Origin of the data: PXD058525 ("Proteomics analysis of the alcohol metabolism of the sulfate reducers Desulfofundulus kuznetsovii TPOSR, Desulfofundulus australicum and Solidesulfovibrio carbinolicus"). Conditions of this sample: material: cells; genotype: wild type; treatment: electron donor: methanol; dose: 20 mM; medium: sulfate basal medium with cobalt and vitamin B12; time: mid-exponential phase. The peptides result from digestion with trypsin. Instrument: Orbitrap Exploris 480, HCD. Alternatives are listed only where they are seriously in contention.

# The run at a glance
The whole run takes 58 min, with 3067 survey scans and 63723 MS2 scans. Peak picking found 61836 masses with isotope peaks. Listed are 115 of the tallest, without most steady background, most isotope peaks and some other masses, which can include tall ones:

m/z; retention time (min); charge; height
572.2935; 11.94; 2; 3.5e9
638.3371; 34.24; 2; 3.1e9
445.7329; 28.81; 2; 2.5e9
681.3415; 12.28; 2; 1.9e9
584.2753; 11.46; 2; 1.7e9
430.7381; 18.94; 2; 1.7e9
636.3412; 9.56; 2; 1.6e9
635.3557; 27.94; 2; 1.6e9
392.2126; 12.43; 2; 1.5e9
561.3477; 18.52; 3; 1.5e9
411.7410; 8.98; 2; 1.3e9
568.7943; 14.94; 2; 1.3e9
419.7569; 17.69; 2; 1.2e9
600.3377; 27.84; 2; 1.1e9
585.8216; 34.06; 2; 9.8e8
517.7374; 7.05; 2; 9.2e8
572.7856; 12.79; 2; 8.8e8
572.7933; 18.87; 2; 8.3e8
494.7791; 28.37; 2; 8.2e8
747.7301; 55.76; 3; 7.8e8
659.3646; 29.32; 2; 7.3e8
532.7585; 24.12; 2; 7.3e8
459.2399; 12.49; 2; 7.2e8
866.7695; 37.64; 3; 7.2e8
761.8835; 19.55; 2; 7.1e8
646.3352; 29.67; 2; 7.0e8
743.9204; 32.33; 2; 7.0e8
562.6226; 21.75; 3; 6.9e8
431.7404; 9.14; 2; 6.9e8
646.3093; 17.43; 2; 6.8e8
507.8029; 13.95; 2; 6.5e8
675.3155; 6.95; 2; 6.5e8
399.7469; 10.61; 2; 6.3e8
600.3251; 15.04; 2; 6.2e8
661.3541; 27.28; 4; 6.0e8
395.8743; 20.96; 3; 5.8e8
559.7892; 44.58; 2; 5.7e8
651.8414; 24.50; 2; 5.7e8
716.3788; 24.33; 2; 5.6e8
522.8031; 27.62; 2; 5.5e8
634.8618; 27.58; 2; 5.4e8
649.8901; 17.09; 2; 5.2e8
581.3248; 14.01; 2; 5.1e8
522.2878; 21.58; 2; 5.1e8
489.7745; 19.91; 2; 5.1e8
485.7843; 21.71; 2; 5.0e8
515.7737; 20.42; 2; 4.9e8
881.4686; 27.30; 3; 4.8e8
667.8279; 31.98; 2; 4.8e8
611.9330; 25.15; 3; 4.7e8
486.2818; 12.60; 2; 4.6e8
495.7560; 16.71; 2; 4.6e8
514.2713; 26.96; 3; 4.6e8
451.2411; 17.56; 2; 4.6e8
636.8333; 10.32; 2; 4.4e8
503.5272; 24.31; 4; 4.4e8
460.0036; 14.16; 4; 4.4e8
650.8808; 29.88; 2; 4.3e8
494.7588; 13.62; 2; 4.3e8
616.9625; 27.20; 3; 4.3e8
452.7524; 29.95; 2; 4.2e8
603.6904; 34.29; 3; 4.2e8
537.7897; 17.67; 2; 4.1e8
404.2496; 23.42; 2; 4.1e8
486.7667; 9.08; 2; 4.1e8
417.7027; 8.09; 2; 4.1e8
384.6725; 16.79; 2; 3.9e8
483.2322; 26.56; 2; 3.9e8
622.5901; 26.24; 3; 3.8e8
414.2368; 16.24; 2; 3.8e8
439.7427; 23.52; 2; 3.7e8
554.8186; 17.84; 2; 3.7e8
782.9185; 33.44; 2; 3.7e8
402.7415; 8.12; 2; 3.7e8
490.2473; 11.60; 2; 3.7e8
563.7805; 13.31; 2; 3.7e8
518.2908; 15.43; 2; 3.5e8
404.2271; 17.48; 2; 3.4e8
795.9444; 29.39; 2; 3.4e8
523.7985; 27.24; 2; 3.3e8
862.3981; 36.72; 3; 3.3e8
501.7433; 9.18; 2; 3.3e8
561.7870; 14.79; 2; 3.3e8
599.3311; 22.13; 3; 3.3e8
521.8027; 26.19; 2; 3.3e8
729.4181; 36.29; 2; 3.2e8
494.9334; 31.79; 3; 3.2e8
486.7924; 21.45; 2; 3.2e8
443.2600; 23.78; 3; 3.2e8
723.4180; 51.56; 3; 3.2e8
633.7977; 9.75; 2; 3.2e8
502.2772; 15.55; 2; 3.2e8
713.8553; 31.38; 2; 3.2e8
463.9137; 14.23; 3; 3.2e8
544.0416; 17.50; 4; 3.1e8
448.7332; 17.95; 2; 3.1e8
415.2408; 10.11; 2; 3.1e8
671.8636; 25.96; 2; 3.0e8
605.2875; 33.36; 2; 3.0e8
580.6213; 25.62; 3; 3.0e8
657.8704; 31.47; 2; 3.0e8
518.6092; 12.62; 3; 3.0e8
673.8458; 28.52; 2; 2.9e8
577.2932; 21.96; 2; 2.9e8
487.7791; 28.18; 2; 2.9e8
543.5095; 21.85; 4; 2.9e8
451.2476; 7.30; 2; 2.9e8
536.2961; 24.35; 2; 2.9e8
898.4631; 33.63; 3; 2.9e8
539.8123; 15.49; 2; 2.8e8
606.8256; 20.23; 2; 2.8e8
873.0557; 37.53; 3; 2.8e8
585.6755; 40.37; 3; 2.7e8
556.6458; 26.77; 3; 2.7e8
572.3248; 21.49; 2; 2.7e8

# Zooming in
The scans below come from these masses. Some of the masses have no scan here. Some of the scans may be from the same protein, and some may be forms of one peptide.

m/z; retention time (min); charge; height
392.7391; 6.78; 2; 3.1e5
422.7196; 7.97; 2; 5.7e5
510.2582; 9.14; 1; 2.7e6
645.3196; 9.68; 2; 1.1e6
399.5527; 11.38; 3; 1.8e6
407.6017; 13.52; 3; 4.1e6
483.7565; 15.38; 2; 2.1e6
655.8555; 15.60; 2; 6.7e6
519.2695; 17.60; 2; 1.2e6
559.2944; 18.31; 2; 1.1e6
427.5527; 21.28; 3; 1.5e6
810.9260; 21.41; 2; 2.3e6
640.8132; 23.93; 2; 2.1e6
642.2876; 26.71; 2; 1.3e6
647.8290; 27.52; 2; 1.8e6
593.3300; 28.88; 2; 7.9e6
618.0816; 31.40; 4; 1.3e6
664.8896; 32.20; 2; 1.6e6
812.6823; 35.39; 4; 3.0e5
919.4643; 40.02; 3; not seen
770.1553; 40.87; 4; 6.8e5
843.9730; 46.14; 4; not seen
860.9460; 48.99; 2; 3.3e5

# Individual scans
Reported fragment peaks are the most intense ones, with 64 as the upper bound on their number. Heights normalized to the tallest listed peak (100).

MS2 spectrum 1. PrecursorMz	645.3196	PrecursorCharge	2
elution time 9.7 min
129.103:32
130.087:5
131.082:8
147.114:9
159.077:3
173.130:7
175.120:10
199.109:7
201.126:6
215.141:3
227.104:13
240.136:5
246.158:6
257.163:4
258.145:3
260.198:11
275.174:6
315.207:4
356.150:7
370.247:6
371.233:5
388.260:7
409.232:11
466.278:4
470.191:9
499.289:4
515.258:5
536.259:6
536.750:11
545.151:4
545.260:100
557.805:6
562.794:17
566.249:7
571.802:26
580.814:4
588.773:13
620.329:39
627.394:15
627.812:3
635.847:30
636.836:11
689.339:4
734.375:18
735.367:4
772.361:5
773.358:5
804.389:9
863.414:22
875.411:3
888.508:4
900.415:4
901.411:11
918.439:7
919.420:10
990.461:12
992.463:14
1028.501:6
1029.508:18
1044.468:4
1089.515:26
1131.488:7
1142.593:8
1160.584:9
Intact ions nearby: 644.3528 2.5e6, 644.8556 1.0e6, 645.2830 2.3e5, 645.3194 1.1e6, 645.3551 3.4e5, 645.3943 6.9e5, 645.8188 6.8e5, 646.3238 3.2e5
Explained peaks: y_9(2+) = 545.260; y_5 = 620.329; y_9 = 1089.515; y_7 = 863.414; y_6 = 734.375; y_8 = 992.463; y_10(2+) = 588.773; internal PE = 227.104; y_3 = 409.232; y_9-NH3(2+) = 536.750; y_1 = 175.120; internal PEEN = 470.191; internal PE-CO = 199.109; internal PEE = 356.150; a_2 = 173.130; b_2 = 201.126; y_9-H2O(2+) = 536.259
Sequence: LSPEENPNPHR
Estimated confidence: very high, 99%
Protein: GNAT family N-acetyltransferase (C3Y92_15155, A0A4P6HP76, Solidesulfovibrio carbinolicus)

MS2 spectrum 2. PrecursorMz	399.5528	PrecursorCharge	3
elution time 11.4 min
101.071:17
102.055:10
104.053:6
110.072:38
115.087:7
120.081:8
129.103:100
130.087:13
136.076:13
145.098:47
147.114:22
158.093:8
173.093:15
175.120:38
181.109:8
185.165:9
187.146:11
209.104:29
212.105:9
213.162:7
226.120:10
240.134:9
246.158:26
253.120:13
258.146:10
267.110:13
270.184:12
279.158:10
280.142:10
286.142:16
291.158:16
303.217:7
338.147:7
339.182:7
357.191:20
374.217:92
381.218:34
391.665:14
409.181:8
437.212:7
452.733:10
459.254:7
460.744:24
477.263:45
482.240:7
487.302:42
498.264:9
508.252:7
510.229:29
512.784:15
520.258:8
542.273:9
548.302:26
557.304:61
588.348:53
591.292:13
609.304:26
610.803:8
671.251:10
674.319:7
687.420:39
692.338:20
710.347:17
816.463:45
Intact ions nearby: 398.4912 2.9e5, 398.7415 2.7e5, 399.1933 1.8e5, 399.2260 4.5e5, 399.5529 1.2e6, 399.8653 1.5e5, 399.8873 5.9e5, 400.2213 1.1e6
Explained peaks: y_3 = 374.217; y_5 = 588.348; a_2 = 145.098; y_7 = 816.463; y_8(2+) = 477.263; y_4 = 487.302; y_6 = 687.420; Imm-H = 110.072; y_1 = 175.120; b_5 = 510.229; internal AH = 209.104; b_6 = 609.304; y_10(2+) = 548.302; y_2 = 246.158; b_7-H2O = 692.338; y_3-NH3 = 357.191; b_7 = 710.347; Imm-Q = 101.071; b_2 = 173.093; y_9(2+) = 512.784; internal HE = 267.110; b_6-H2O = 591.292; b_3-H2O = 226.120; internal AAH = 280.142; Imm-E = 102.055; y_1-NH3 = 158.093; internal AH-CO = 181.109; internal AHE = 338.147; a_5 = 482.240
Sequence: TAAHEVTIQAR
Estimated confidence: very high, 99%
Protein: GNAT family N-acetyltransferase (C3Y92_15155, A0A4P6HP76, Solidesulfovibrio carbinolicus)

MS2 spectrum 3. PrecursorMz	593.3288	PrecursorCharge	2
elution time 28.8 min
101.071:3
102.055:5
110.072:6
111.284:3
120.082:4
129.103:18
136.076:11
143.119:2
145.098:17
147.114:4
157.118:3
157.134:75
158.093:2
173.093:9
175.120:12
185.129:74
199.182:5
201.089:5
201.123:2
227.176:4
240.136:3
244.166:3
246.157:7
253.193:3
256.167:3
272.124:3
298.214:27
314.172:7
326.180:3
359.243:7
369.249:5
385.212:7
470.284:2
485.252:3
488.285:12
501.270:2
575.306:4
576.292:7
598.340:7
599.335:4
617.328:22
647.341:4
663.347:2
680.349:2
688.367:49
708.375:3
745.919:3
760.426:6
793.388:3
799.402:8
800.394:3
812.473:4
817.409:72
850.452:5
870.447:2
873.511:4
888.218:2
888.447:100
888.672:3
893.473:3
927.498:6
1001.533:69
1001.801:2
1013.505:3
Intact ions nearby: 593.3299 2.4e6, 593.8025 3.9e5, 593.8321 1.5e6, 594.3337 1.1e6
Explained peaks: y_8 = 888.447; a_2 = 157.134; b_2 = 185.129; y_7 = 817.409; y_9 = 1001.533; y_6 = 688.367; b_3 = 298.214; y_5 = 617.328; y_4 = 488.285; y_1 = 175.120; internal AE-CO = 173.093; y_7-H2O = 799.402; internal LAE = 314.172; y_3 = 359.243; y_2 = 246.157; internal LAEA = 385.212; internal AE = 201.089; b_4 = 369.249; internal IL-CO = 199.182; Imm-E = 102.055; internal IL = 227.176; internal AEA = 272.124; y_9(2+) = 501.270; y_1-NH3 = 158.093
Sequence: AILAEAEEIAR
Estimated confidence: very high, 99%
Protein: Universal stress protein (C3Y92_17145, A0A4P6HQ86, Solidesulfovibrio carbinolicus)

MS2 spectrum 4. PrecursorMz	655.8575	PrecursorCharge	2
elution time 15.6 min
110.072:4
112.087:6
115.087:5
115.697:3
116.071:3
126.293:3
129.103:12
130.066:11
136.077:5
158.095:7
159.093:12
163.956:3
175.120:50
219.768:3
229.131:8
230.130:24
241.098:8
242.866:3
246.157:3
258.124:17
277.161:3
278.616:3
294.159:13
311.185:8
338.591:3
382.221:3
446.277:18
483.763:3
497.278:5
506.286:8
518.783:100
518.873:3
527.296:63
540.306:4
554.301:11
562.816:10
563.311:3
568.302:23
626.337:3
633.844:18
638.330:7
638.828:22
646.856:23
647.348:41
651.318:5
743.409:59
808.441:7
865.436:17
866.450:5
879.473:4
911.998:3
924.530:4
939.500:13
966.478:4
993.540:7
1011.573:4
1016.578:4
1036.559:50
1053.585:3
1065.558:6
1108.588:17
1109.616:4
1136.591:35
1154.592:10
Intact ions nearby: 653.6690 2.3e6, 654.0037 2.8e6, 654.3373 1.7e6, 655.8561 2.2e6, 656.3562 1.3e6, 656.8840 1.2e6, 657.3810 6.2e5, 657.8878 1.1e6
Explained peaks: y_10-NH3(2+) = 518.783; y_10(2+) = 527.296; y_7 = 743.409; y_1 = 175.120; y_10-NH3 = 1036.559; parent-NH3(2+) = 647.348; b_11 = 1136.591; a_2 = 230.130; b_5 = 568.302; parent-H2O(2+) = 646.856; y_4 = 446.277; b_2 = 258.124; b_8 = 865.436; a_11 = 1108.588; y_9-NH3 = 939.500; Imm-W = 159.093; y_11-NH3(2+) = 554.301; y_11(2+) = 562.816; y_2-NH3 = 229.131; internal PGR = 311.185; y_1-NH3 = 158.095; b_10 = 1065.558; Imm-R-NH3 = 112.087; a_5 = 540.306; b_9 = 966.478; y_10 = 1053.585; internal APGR = 382.221; y_2 = 246.157
Sequence: WAPGRPAETVAR
Estimated confidence: very high, 99%
Protein: Universal stress protein (C3Y92_17145, A0A4P6HQ86, Solidesulfovibrio carbinolicus)

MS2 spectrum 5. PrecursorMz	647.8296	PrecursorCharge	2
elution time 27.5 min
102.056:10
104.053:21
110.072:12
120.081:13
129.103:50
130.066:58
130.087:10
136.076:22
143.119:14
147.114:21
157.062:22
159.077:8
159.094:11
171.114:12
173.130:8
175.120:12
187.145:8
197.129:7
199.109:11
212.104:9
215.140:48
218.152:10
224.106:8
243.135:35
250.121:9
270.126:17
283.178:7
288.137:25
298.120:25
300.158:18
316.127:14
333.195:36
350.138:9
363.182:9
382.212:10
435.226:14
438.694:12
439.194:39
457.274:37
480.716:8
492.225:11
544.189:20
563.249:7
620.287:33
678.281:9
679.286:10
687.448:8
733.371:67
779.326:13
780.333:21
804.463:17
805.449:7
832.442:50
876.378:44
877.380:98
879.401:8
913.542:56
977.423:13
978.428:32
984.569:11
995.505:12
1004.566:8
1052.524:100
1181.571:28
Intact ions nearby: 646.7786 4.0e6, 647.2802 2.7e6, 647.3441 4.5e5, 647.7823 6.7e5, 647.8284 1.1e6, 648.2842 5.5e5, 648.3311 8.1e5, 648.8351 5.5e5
Explained peaks: y_9 = 1052.524; y_6 = 733.371; y_7 = 832.442; a_2 = 215.140; b_2 = 243.135; y_5 = 620.287; y_10 = 1181.571; Imm-Y = 136.076; Imm-M = 104.053; b_3 = 300.158; y_8 = 995.505; y_1 = 175.120; y_4 = 492.225; Imm-E = 102.056; y_3 = 363.182; internal EGY = 350.138
Sequence: IEGYVIQEMGR
Estimated confidence: very high, 99%
Protein: GNAT family N-acetyltransferase (C3Y92_15155, A0A4P6HP76, Solidesulfovibrio carbinolicus)
Probably co-isolated: EWTPTDDDWK/2 at m/z 646.78, with y_1 = 147.114; y_2 = 333.195; y_4 = 563.249; y_5 = 678.281; y_6 = 779.326; y_7 = 876.378; y_8 = 977.423

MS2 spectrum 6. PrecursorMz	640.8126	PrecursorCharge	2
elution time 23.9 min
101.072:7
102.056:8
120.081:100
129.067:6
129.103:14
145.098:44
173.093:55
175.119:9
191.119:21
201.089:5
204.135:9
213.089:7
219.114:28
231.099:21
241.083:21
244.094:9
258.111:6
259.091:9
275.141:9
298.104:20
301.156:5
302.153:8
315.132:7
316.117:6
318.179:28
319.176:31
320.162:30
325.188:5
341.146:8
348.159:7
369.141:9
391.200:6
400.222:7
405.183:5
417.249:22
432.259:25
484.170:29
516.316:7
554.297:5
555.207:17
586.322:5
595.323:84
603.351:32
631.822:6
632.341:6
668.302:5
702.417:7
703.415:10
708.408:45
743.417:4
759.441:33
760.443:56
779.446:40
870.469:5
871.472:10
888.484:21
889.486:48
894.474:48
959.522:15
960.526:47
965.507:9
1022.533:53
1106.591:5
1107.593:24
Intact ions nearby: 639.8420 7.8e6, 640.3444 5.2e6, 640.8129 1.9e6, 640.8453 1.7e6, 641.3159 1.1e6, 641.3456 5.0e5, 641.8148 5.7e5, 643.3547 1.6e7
Explained peaks: y_5 = 595.323; y_10 = 1022.533; y_8 = 894.474; y_6 = 708.408; y_7 = 779.446; y_3 = 319.176; b_5-H2O = 484.170; y_4 = 432.259; b_2-H2O = 241.083; a_2 = 231.099; b_3-H2O = 298.104; b_6-H2O = 555.207; b_4-H2O = 369.141; b_2 = 259.091; internal GAD = 244.094; y_1 = 175.119; y_9 = 965.507; a_1 = 102.056; internal GADA = 315.132; internal EGA = 258.111; b_3 = 316.117
Sequence: EEGADAIYLGSR
Estimated confidence: very high, 99%
Protein: Universal stress protein (C3Y92_17145, A0A4P6HQ86, Solidesulfovibrio carbinolicus)
Probably co-isolated: TAFAEGVSVVNGK/2 at m/z 639.84, with b_2 = 173.093; y_2 = 204.135; y_3 = 318.179; b_3 = 320.162; b_4 = 391.200; y_4 = 417.249; y_5 = 516.316; y_6 = 603.351; y_7 = 702.417; y_8 = 759.441; y_9 = 888.484; y_10 = 959.522; y_11 = 1106.591

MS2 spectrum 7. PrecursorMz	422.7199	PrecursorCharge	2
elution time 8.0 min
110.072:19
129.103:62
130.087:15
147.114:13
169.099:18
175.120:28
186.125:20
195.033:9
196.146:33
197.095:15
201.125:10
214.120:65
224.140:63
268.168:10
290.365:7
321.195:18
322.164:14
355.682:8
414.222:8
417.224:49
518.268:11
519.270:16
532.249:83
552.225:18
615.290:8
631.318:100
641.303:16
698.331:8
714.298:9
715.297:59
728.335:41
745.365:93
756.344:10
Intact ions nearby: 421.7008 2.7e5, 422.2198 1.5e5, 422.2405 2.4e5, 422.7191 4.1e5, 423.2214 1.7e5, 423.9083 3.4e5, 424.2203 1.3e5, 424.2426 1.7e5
Explained peaks: y_5 = 631.318; y_6 = 745.365; y_4 = 532.249; b_2 = 214.120; y_3 = 417.224; y_6-NH3 = 728.335; y_1 = 175.120; a_2 = 186.125; b_2-NH3 = 197.095
Sequence: VNVDQNR
Estimated confidence: very high, 98%
Protein: Thioredoxin (SAMN02745218_01298, A0A1M4Y9V8, Desulfofundulus australicus)

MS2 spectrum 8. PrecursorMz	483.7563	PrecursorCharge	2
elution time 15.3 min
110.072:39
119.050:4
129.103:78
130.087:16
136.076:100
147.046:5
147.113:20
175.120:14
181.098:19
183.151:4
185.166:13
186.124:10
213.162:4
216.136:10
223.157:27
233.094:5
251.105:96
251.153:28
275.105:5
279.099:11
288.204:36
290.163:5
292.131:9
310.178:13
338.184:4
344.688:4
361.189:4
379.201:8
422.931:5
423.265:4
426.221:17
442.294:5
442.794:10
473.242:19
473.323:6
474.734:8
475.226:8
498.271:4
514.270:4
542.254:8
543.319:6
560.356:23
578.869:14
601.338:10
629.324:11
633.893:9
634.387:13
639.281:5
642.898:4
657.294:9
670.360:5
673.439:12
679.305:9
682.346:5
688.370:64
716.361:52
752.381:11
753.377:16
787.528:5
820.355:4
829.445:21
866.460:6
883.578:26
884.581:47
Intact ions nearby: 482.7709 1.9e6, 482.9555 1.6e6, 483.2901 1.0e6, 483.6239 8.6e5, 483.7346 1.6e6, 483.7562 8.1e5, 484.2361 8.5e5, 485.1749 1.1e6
Explained peaks: y_6 = 716.361; Imm-H = 110.072; y_2 = 288.204; b_2 = 251.153; a_2 = 223.157; y_7 = 829.445; y_1 = 175.120; y_5 = 629.324; b_6 = 679.305; y_4-H2O = 514.270; b_3 = 338.184
Sequence: HLSPEDLR
Estimated confidence: very high, 98%
Protein: GNAT family N-acetyltransferase (C3Y92_15155, A0A4P6HP76, Solidesulfovibrio carbinolicus)
Probably co-isolated: DYSKYYK/2 at m/z 483.73, with y_1 = 147.113; b_2 = 279.099; y_2 = 310.178; y_3 = 473.242; y_4 = 601.338; b_5 = 657.294; y_5 = 688.370; b_6 = 820.355

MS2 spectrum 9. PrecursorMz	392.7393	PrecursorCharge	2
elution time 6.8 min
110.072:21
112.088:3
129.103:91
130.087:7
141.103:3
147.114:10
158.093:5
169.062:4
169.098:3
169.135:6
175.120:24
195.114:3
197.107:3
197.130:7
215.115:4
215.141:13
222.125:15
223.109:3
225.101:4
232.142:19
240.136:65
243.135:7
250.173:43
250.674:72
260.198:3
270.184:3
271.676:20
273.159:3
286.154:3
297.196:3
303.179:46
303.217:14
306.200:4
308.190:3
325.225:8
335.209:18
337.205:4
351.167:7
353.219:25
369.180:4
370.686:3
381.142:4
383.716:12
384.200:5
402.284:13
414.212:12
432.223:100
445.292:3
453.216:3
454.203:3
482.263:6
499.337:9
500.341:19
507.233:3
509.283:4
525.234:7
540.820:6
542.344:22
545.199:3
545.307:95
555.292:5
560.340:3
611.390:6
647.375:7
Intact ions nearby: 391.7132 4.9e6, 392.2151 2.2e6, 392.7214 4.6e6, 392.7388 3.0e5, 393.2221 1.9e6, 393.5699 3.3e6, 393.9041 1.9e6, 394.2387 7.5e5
Explained peaks: y_1 = 175.120; y_5 = 542.344; y_5(2+) = 271.676; y_2 = 303.217; a_2 = 215.141; b_2 = 243.135; b_5 = 482.263; y_1-NH3 = 158.093; Imm-R-NH3 = 112.088; y_4 = 445.292
Sequence: LEPAAKR
Estimated confidence: very low, 30%
Lower-ranked matches: none of these, moderate, 70%
Protein: GNAT family N-acetyltransferase (C3Y92_15155, A0A4P6HP76, Solidesulfovibrio carbinolicus), if the peptide is right

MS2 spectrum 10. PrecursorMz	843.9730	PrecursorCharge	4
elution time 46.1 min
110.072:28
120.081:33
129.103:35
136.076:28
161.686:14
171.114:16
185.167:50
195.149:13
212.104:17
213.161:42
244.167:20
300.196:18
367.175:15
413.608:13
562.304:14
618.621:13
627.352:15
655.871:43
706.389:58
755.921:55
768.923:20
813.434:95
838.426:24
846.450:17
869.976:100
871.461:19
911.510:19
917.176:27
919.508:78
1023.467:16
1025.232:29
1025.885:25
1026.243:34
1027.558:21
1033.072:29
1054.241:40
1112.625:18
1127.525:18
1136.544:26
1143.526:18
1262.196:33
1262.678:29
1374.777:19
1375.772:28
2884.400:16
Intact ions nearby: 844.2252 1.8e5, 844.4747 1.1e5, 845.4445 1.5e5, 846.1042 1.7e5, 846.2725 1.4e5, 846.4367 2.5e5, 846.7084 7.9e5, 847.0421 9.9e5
Explained peaks: y_17(2+) = 869.976; y_16(2+) = 813.434; y_18(2+) = 919.508; y_14(2+) = 706.389; y_15(2+) = 755.921; a_2 = 185.167; y_13(2+) = 655.871; b_2 = 213.161; y_31(3+) = 1054.241; Imm-F = 120.081; y_25(2+) = 1262.196; y_30(3+) = 1025.232; y_21(2+) = 1033.072; y_27(2+) = 1374.777; b_3 = 300.196; internal GI = 171.114; y_12(2+) = 627.352; b_2-H2O = 195.149
Sequence: IVSPDIPKPFDVGGIVLDVTGPEAVREAALAAR
Estimated confidence: high, 90%
Protein: GNAT family N-acetyltransferase (C3Y92_15155, A0A4P6HP76, Solidesulfovibrio carbinolicus)

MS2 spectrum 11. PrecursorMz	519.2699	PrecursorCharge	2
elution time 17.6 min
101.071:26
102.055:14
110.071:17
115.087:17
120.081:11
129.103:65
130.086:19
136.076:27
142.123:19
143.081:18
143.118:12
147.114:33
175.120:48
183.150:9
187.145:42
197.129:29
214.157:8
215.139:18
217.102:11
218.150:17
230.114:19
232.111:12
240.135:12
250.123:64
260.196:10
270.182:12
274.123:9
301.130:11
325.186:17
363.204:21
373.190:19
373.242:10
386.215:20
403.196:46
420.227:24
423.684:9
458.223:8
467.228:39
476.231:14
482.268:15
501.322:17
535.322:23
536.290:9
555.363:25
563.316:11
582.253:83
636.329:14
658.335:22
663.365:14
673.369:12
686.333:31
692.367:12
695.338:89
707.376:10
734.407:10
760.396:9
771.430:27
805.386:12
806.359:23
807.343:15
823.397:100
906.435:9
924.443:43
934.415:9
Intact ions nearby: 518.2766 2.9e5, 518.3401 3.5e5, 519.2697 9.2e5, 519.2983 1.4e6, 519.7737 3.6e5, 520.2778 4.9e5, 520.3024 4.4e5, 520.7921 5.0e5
Explained peaks: y_6 = 823.397; y_5 = 695.338; y_4 = 582.253; y_1 = 175.120; y_6-H2O(2+) = 403.196; y_7 = 924.443; a_2 = 187.145; y_3 = 467.228; b_2-H2O = 197.129; Imm-Y = 136.076; Imm-Q = 101.071; internal TQ = 230.114; b_2 = 215.139; b_3-H2O = 325.186; Imm-E = 102.055; y_6-H2O = 805.386; y_7-H2O = 906.435; internal TQID = 458.223
Sequence: LTQIDYER
Estimated confidence: very high, 99%
Protein: GNAT family N-acetyltransferase (C3Y92_15155, A0A4P6HP76, Solidesulfovibrio carbinolicus)

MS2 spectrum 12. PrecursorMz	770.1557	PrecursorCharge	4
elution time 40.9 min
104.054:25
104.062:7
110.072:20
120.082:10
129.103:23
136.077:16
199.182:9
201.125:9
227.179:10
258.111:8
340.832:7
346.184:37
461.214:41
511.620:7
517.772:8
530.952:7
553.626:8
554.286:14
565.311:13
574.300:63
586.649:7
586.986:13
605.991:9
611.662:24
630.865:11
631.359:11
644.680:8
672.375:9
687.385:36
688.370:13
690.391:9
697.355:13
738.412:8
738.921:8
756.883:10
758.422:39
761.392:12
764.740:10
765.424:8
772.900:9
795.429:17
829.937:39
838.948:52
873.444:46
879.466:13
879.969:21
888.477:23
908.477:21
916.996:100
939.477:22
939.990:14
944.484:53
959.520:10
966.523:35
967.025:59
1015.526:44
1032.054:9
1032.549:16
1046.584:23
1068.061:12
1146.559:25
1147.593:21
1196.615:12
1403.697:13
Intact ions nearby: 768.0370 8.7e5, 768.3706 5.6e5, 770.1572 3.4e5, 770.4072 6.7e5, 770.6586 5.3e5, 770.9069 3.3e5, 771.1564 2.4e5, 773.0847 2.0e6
Explained peaks: b_19(2+) = 916.996; y_6 = 574.300; b_20(2+)+i = 967.025; y_10 = 944.484; b_17(2+) = 838.948; y_9 = 873.444; y_11 = 1015.526; y_5 = 461.214; y_8 = 758.422; b_17-H2O(2+) = 829.937; y_4 = 346.184; y_7 = 687.385; b_20(2+) = 966.523; y_12 = 1146.559; Imm-M = 104.054; b_19(3+) = 611.662; b_18(2+) = 888.477; b_18-NH3(2+) = 879.969; b_19-NH3(2+) = 908.477; Imm-H = 110.072; b_16(2+) = 795.429; b_21(2+)+i = 1032.549; b_7 = 697.355; b_6-NH3 = 565.311; b_18-H2O(2+) = 879.466; b_21(3+) = 688.370; b_12(2+) = 630.865; internal IL = 227.179; internal IL-CO = 199.182; b_21(2+) = 1032.054; b_13-H2O(2+) = 672.375; internal LS = 201.125; b_10(2+) = 517.772; internal AAD = 258.111; b_20(3+) = 644.680; b_14(2+) = 738.412; b_15(3+) = 511.620
Sequence: ARPLSGDHLSILTNGGSVGVMAADALLDGGGR
Estimated confidence: very high, 99%
Protein: GNAT family N-acetyltransferase (C3Y92_15155, A0A4P6HP76, Solidesulfovibrio carbinolicus)

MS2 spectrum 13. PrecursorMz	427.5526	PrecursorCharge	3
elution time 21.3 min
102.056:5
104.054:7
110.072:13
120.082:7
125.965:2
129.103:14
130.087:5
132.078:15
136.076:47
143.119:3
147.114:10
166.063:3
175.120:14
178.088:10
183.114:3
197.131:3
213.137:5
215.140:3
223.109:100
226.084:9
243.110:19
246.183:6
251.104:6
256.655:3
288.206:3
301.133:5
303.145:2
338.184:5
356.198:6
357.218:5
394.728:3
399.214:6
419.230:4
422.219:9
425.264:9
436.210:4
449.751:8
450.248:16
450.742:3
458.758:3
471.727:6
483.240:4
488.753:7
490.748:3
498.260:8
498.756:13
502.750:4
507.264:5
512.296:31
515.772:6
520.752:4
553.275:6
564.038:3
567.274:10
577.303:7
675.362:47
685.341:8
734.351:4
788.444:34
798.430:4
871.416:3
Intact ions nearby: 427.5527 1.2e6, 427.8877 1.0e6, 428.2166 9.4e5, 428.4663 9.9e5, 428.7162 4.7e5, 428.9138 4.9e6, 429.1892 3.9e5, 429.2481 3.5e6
Explained peaks: a_2 = 223.109; Imm-Y = 136.076; y_5 = 675.362; y_6 = 788.444; y_4 = 512.296; internal NQ = 243.110; y_7-NH3(2+) = 450.248; y_1 = 175.120; Imm-H = 110.072; y_3 = 425.264; y_7-H2O(2+) = 449.751; internal NQL = 356.198; b_2 = 251.104; y_8(2+) = 515.772; y_5(2+) = 338.184; y_3(2+) = 213.137; y_8-NH3(2+) = 507.264; y_6(2+) = 394.728; y_4(2+) = 256.655; y_7(2+) = 458.758; y_2 = 288.206
Sequence: SYNQLYSHLR
Estimated confidence: very high, 99%
Protein: GNAT family N-acetyltransferase (C3Y92_10130, A0A4P6HLT7, Solidesulfovibrio carbinolicus)

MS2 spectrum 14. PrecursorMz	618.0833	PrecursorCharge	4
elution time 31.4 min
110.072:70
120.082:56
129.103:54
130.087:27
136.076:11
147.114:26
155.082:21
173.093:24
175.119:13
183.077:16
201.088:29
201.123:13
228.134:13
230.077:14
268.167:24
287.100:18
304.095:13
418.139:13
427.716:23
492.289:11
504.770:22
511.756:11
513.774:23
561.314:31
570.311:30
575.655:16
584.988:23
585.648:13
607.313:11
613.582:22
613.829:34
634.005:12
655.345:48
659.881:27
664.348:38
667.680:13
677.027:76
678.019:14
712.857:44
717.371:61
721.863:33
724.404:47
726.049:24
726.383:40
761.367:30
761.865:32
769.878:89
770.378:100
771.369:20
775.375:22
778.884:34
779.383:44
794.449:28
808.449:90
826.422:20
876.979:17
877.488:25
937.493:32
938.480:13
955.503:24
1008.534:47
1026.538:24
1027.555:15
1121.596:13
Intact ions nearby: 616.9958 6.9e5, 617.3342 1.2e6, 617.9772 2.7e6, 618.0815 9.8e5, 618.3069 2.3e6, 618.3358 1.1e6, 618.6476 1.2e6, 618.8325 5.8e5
Explained peaks: b_14(2+) = 808.449; b_17(3+) = 677.027; Imm-H = 110.072; y_5 = 717.371; Imm-F = 120.082; y_1-H2O = 129.103; b_12(2+) = 724.404; b_18(3+)+i = 726.383; parent-NH3(4+) = 613.829; y_1-NH3 = 130.087; b_11(2+) = 659.881; y_1 = 147.114; b_15(2+)+i = 877.488; b_18(3+) = 726.049; y_6(2+) = 427.716; b_15(3+) = 584.988; parent-H2O(4+) = 613.582; b_15(2+) = 876.979; a_2 = 201.123; b_16(3+) = 634.005; y_8(2+) = 511.756
Sequence: EVLLRPIRPEDEPAHFEFFK
Estimated confidence: high, 90%
Protein: GNAT family N-acetyltransferase (C3Y92_15155, A0A4P6HP76, Solidesulfovibrio carbinolicus)

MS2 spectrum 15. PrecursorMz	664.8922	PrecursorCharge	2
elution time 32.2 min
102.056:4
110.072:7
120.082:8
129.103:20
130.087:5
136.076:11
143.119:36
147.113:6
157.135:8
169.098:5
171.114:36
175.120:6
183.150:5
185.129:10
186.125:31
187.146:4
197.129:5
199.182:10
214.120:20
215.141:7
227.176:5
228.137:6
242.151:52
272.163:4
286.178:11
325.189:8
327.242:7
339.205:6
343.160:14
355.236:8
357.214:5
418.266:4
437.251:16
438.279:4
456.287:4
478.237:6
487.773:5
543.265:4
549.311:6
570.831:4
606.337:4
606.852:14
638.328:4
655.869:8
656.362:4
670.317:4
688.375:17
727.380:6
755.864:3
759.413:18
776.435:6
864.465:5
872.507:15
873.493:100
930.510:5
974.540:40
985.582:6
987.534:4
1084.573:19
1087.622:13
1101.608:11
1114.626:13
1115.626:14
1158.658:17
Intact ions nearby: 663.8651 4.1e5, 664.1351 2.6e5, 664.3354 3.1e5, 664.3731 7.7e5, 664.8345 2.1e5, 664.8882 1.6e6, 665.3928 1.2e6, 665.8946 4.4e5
Explained peaks: y_8 = 873.493; b_3 = 242.151; y_9 = 974.540; a_2 = 143.119; b_2 = 171.114; y_1-H2O = 129.103; y_7-NH3 = 759.413; y_11 = 1158.658; y_8(2+) = 437.251; y_10 = 1087.622; internal ALT = 286.178; internal AL = 185.129; internal AL-CO = 157.135; b_4 = 355.236; internal PLN = 325.189; a_4 = 327.242; internal LT = 215.141; y_1 = 147.113; y_7 = 776.435; y_5 = 549.311; internal LN = 228.137; internal LT-H2O = 197.129; y_1-NH3 = 130.087; y_9(2+) = 487.773; y_4 = 418.266; b_5-H2O = 438.279; b_5 = 456.287; y_11-H2O(2+) = 570.831; internal PLNMS = 543.265; internal LT-CO = 187.146; internal SLA = 272.163
Sequence: AVALTPLNMSLAK
Estimated confidence: very high, 99%
Protein: GNAT family N-acetyltransferase (C3Y92_15155, A0A4P6HP76, Solidesulfovibrio carbinolicus)

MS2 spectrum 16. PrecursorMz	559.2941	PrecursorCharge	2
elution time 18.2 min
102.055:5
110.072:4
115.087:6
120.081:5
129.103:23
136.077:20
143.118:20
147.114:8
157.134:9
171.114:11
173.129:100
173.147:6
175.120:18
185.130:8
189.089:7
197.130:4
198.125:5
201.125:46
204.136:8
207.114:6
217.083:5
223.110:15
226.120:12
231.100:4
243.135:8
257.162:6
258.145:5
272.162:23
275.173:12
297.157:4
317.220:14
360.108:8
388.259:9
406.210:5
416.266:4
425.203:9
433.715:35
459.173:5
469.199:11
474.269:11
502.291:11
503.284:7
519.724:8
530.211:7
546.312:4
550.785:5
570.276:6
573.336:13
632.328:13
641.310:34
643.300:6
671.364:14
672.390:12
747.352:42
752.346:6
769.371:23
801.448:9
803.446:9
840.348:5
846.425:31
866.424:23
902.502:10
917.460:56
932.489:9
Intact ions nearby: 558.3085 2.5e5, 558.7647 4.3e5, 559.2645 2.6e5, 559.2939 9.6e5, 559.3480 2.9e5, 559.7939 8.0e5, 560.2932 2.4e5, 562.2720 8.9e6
Explained peaks: a_2 = 173.129; y_8 = 917.460; b_2 = 201.125; y_6 = 747.352; y_7 = 846.425; b_3 = 272.162; y_1-H2O = 129.103; internal AV-CO = 143.118; y_5 = 632.328; y_2 = 275.173; internal AV = 171.114; y_3 = 388.259; internal LA-CO = 157.134; internal DED = 360.108; internal LA = 185.130; y_1 = 147.114; y_4 = 503.284; y_2-H2O = 257.162; Imm-E = 102.055; parent-NH3(2+) = 550.785; y_2-NH3 = 258.145; internal VDED = 459.173
Sequence: SLAVDEDIQK
Estimated confidence: very high, 99%
Protein: GNAT family N-acetyltransferase (C3Y92_10130, A0A4P6HLT7, Solidesulfovibrio carbinolicus)
Probably co-isolated: SETEVVAIDR/2 at m/z 559.79, with y_1 = 175.120; b_2 = 217.083; y_4 = 474.269; y_5 = 573.336; y_7 = 801.448; y_8 = 902.502

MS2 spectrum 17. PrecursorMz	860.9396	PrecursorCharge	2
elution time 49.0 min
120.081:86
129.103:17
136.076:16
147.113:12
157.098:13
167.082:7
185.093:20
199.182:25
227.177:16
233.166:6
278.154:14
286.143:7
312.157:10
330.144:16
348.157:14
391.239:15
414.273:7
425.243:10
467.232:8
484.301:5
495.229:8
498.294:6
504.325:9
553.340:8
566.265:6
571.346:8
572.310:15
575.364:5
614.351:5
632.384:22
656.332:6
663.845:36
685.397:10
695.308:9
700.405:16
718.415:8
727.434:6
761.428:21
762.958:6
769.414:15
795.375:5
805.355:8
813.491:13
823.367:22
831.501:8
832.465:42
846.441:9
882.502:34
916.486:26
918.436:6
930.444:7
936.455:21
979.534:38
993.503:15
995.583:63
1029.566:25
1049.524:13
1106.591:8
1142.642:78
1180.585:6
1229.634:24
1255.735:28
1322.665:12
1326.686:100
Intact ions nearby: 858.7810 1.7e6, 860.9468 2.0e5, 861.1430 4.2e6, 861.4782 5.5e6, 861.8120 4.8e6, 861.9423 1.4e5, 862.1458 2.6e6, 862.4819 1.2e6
Explained peaks: Imm-F = 120.081; a_2 = 129.103; y_5-NH3 = 572.310; y_9 = 993.503; b_2 = 157.098; y_12 = 1322.665; y_8 = 846.441; y_10 = 1106.591; b_3 = 286.143
Sequence: VGEIDTLFDAAETLAR
Estimated confidence: high, 90%
Protein: GNAT family N-acetyltransferase (C3Y92_15155, A0A4P6HP76, Solidesulfovibrio carbinolicus)
Probably co-isolated: IISEKPDVLFIPSYFAEGAIIMK/3 at m/z 861.14, with y_1 = 147.113; b_2 = 227.177; y_2 = 278.154; y_3 = 391.239; y_4 = 504.325; b_5 = 571.346; y_5 = 575.364; y_6 = 632.384; y_7 = 761.428; y_8 = 832.465; b_8 = 882.502; y_9 = 979.534; b_9 = 995.583; y_11 = 1229.634; b_11 = 1255.735; y_12 = 1326.686

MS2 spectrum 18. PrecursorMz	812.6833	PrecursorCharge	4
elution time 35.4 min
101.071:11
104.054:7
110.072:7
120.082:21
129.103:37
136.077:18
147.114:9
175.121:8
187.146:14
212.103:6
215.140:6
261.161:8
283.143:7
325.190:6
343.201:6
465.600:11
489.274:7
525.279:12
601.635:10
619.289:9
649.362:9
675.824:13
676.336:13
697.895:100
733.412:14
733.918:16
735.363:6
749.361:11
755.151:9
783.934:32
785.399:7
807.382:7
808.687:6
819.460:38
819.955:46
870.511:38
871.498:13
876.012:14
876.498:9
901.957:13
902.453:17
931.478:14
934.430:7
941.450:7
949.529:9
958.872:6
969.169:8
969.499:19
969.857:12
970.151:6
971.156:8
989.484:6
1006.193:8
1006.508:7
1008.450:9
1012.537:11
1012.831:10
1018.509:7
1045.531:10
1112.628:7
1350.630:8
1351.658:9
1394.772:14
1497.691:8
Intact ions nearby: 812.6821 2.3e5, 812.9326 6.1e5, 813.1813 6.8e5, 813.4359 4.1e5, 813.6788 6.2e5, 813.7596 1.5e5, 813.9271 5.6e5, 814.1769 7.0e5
Explained peaks: y_14(2+) = 697.895; y_17(2+)+i = 819.955; y_8 = 870.511; y_17(2+) = 819.460; y_16(2+) = 783.934; Imm-F = 120.082; y_27(3+)+i = 969.499; Imm-Y = 136.077; b_25(3+) = 902.453; y_15(2+)+i = 733.918; y_26(3+) = 931.478; y_14 = 1394.772; a_2 = 187.146; y_15(2+) = 733.412; b_11(2+) = 675.824; internal PGQGGK = 525.279; b_12(2+) = 749.361; Imm-Q = 101.071; y_14(3+) = 465.600; y_29(3+) = 1045.531; y_19(2+) = 949.529; y_13(2+) = 649.362; y_27(3+) = 969.169; y_1 = 175.121; b_12 = 1497.691; b_11 = 1350.630; internal FI = 261.161; y_11 = 1112.628; internal PGQ = 283.143; Imm-M = 104.054; y_15(3+) = 489.274; b_2 = 215.140; b_3-H2O = 325.190; b_3 = 343.201
Sequence: LTQIDYEREMAFIATAPGQGGKPETLGVVR
Estimated confidence: very high, 99%
Protein: GNAT family N-acetyltransferase (C3Y92_15155, A0A4P6HP76, Solidesulfovibrio carbinolicus)

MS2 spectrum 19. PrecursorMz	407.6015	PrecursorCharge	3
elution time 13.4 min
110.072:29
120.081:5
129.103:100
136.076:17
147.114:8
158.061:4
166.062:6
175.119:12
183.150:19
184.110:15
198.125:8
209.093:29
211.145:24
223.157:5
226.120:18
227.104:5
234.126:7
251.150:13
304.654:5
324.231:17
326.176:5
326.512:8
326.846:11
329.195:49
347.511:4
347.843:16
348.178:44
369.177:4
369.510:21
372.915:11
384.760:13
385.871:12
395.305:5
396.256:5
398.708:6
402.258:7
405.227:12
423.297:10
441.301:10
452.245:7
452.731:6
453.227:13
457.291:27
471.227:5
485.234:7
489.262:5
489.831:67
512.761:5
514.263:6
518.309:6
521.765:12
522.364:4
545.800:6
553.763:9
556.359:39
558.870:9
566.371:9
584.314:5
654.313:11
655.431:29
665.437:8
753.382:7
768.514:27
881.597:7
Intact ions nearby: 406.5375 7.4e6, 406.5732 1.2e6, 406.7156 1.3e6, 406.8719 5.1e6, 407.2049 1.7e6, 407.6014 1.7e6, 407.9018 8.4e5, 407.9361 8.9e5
Explained peaks: y_9(2+) = 489.831; y_3 = 329.195; y_5 = 556.359; y_6 = 655.431; y_4 = 457.291; y_7 = 768.514; b_2-NH3 = 226.120; internal PLL = 324.231; y_7(2+) = 384.760; y_1 = 175.119; internal PLLV = 423.297; y_8(2+) = 441.301; b_5 = 566.371; b_6 = 665.437; y_8 = 881.597
Sequence: NKPLLVVKPGR
Estimated confidence: very high, 99%
Protein: GNAT family N-acetyltransferase (C3Y92_15155, A0A4P6HP76, Solidesulfovibrio carbinolicus)

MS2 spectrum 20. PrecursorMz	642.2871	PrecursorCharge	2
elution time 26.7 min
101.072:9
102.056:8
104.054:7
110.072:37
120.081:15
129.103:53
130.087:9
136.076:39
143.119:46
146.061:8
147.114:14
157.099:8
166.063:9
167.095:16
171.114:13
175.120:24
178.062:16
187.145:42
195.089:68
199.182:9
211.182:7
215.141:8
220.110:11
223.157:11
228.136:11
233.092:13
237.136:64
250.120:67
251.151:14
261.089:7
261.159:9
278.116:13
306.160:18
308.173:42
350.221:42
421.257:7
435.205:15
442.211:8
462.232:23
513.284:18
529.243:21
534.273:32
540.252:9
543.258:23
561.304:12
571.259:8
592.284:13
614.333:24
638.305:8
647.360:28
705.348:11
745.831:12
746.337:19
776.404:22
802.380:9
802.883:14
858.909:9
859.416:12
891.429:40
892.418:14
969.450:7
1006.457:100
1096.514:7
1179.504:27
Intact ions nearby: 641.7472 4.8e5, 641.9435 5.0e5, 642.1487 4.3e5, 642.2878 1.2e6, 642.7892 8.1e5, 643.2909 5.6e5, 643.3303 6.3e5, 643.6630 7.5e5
Explained peaks: y_8 = 1006.457; a_2 = 250.120; y_7 = 891.429; Imm-Y = 136.076; y_4 = 534.273; y_5 = 647.360; y_1 = 175.120; y_6 = 776.404; y_2 = 306.160; y_3 = 435.205; b_2 = 278.116; Imm-E = 102.056; Imm-M = 104.054; b_2-NH3 = 261.089
Sequence: NYDDEIVEMR
Estimated confidence: very high, 99%
Protein: GNAT family N-acetyltransferase (C3Y92_15155, A0A4P6HP76, Solidesulfovibrio carbinolicus)

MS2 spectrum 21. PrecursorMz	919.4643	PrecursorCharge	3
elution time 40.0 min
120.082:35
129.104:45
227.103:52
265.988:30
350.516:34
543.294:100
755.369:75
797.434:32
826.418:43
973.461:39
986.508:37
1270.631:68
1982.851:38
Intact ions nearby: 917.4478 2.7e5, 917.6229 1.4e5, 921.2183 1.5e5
Explained peaks: y_5 = 543.294; y_7 = 755.369; y_12 = 1270.631; internal PE = 227.103; y_8 = 826.418; y_9 = 973.461; b_8 = 986.508; Imm-F = 120.082
Sequence: KNQELLMEMPASLPEAFAPDPEAAR via the M+1 peak
Estimated confidence: high, 90%
Protein: GNAT family N-acetyltransferase (C3Y92_15155, A0A4P6HP76, Solidesulfovibrio carbinolicus)

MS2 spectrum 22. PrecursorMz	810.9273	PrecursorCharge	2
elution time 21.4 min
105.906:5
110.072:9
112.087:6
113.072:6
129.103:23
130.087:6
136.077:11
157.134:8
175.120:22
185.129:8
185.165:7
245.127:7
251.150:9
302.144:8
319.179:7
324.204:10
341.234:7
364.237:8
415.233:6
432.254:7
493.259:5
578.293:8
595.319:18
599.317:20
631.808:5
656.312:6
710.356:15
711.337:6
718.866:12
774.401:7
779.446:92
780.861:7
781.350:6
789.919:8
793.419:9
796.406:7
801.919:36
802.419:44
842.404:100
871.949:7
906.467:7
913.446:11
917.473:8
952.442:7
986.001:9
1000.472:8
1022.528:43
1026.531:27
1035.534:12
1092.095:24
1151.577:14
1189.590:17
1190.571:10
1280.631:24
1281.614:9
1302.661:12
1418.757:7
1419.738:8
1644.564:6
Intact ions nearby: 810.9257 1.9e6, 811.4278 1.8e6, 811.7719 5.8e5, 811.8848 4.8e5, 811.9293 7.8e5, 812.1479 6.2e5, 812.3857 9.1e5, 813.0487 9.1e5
Against scan 6, this peptide measures about 340.23 Da heavier. Recurring here: scan 6's y_1, y_3, y_4, y_5, y_7 and y_10. Moved by the same mass: that scan's b_2 to 599.317 (b_5 here).
Explained peaks: b_8 = 842.404; y_7 = 779.446; parent-NH3(2+) = 802.419; y_10 = 1022.528; parent-H2O(2+) = 801.919; b_10 = 1026.531; y_12 = 1280.631; y_1 = 175.120; b_5 = 599.317; y_5 = 595.319; b_11 = 1189.590; b_7-NH3 = 710.356; y_11 = 1151.577; y_13(2+) = 718.866; b_12 = 1302.661; b_9 = 913.446; Imm-Y = 136.077; b_3-NH3 = 324.204; y_5-NH3 = 578.293; a_2 = 157.134; y_3-NH3 = 302.144; b_2 = 185.129; y_4 = 432.254; b_3 = 341.234; y_3 = 319.179; y_2-NH3 = 245.127; y_4-NH3 = 415.233; Imm-R-NH3 = 112.087; y_12-H2O(2+) = 631.808
Sequence: IAREEGADAIYLGSR
Estimated confidence: very high, 99%
Protein: Universal stress protein (C3Y92_17145, A0A4P6HQ86, Solidesulfovibrio carbinolicus)

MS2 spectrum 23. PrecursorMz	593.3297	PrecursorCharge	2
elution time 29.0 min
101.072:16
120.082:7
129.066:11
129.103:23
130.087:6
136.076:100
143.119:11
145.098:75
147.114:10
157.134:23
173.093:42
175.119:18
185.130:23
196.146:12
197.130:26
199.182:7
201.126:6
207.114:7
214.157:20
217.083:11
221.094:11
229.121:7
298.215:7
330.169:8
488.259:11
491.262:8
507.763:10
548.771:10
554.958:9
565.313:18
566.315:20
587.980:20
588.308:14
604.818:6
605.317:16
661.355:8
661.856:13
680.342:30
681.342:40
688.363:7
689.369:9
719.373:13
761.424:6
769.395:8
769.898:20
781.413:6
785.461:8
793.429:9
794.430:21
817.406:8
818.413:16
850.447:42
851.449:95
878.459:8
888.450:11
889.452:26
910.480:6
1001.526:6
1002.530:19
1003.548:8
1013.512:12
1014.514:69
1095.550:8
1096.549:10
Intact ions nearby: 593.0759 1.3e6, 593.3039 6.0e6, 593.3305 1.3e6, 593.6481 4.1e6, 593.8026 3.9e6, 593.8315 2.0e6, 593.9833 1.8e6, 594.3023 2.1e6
Same precursor as scan 3 and at about the same time. Shared peaks include scan 3's b_2, b_3, y_1, y_6, y_7, y_8 and y_9.
Explained peaks: a_2 = 157.134; b_2 = 185.130; y_1 = 175.119; y_8 = 888.450; y_7 = 817.406; b_3 = 298.215; y_6 = 688.363; y_9 = 1001.526
Sequence: AILAEAEEIAR
Estimated confidence: high, 90%
Protein: Universal stress protein (C3Y92_17145, A0A4P6HQ86, Solidesulfovibrio carbinolicus)
Probably co-isolated: TAYGIDNYLR/2 at m/z 593.30, with b_2 = 173.093; y_4 = 565.313; y_5 = 680.342; y_7 = 850.447; y_8 = 1013.512

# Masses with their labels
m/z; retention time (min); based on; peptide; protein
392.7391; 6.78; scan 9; LEPAAKR (only a guess); GNAT family N-acetyltransferase (A0A4P6HP76), if the peptide is right
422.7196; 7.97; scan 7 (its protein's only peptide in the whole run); VNVDQNR; Thioredoxin (A0A1M4Y9V8) (rests on one peptide)
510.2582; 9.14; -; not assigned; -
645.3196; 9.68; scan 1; LSPEENPNPHR; GNAT family N-acetyltransferase (A0A4P6HP76)
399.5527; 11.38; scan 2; TAAHEVTIQAR; GNAT family N-acetyltransferase (A0A4P6HP76)
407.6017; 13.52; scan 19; NKPLLVVKPGR; GNAT family N-acetyltransferase (A0A4P6HP76)
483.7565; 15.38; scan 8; HLSPEDLR; GNAT family N-acetyltransferase (A0A4P6HP76)
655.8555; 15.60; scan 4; WAPGRPAETVAR; Universal stress protein (A0A4P6HQ86)
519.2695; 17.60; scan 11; LTQIDYER; GNAT family N-acetyltransferase (A0A4P6HP76)
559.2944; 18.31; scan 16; SLAVDEDIQK; GNAT family N-acetyltransferase (A0A4P6HLT7)
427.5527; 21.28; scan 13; SYNQLYSHLR; GNAT family N-acetyltransferase (A0A4P6HLT7)
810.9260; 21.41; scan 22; IAREEGADAIYLGSR; Universal stress protein (A0A4P6HQ86)
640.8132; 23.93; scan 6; EEGADAIYLGSR; Universal stress protein (A0A4P6HQ86)
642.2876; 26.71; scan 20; NYDDEIVEMR; GNAT family N-acetyltransferase (A0A4P6HP76)
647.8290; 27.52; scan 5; IEGYVIQEMGR; GNAT family N-acetyltransferase (A0A4P6HP76)
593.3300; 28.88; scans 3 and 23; AILAEAEEIAR; Universal stress protein (A0A4P6HQ86)
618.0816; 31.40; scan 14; EVLLRPIRPEDEPAHFEFFK; GNAT family N-acetyltransferase (A0A4P6HP76)
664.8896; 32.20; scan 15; AVALTPLNMSLAK; GNAT family N-acetyltransferase (A0A4P6HP76)
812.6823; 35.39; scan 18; LTQIDYEREMAFIATAPGQGGKPETLGVVR; GNAT family N-acetyltransferase (A0A4P6HP76)
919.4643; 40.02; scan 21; KNQELLMEMPASLPEAFAPDPEAAR via the M+1 peak; GNAT family N-acetyltransferase (A0A4P6HP76)
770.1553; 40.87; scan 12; ARPLSGDHLSILTNGGSVGVMAADALLDGGGR; GNAT family N-acetyltransferase (A0A4P6HP76)
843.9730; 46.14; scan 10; IVSPDIPKPFDVGGIVLDVTGPEAVREAALAAR; GNAT family N-acetyltransferase (A0A4P6HP76)
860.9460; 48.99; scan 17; VGEIDTLFDAAETLAR; GNAT family N-acetyltransferase (A0A4P6HP76)

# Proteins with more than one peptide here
- Scans 1, 2, 5, 8, 10, 11, 12, 14, 15, 17, 18, 19, 20 and 21: 14 peptides of GNAT family N-acetyltransferase (C3Y92_15155, A0A4P6HP76, Solidesulfovibrio carbinolicus). These scans cover residues 236-246, 276-323, 450-474, 531-563, 575-585, 587-597, 622-634, 701-711, 732-759, 777-806 and 876-885 of its 899 residues. Scan 9 may belong here too.
- Scans 3, 4, 6, 22 and 23: 4 peptides of Universal stress protein (C3Y92_17145, A0A4P6HQ86, Solidesulfovibrio carbinolicus). These scans cover residues 64-74 and 84-110 of its 139 residues.
- Scans 13 and 16: 2 peptides of GNAT family N-acetyltransferase (C3Y92_10130, A0A4P6HLT7, Solidesulfovibrio carbinolicus). These scans cover residues 34-43 and 74-83 of its 155 residues.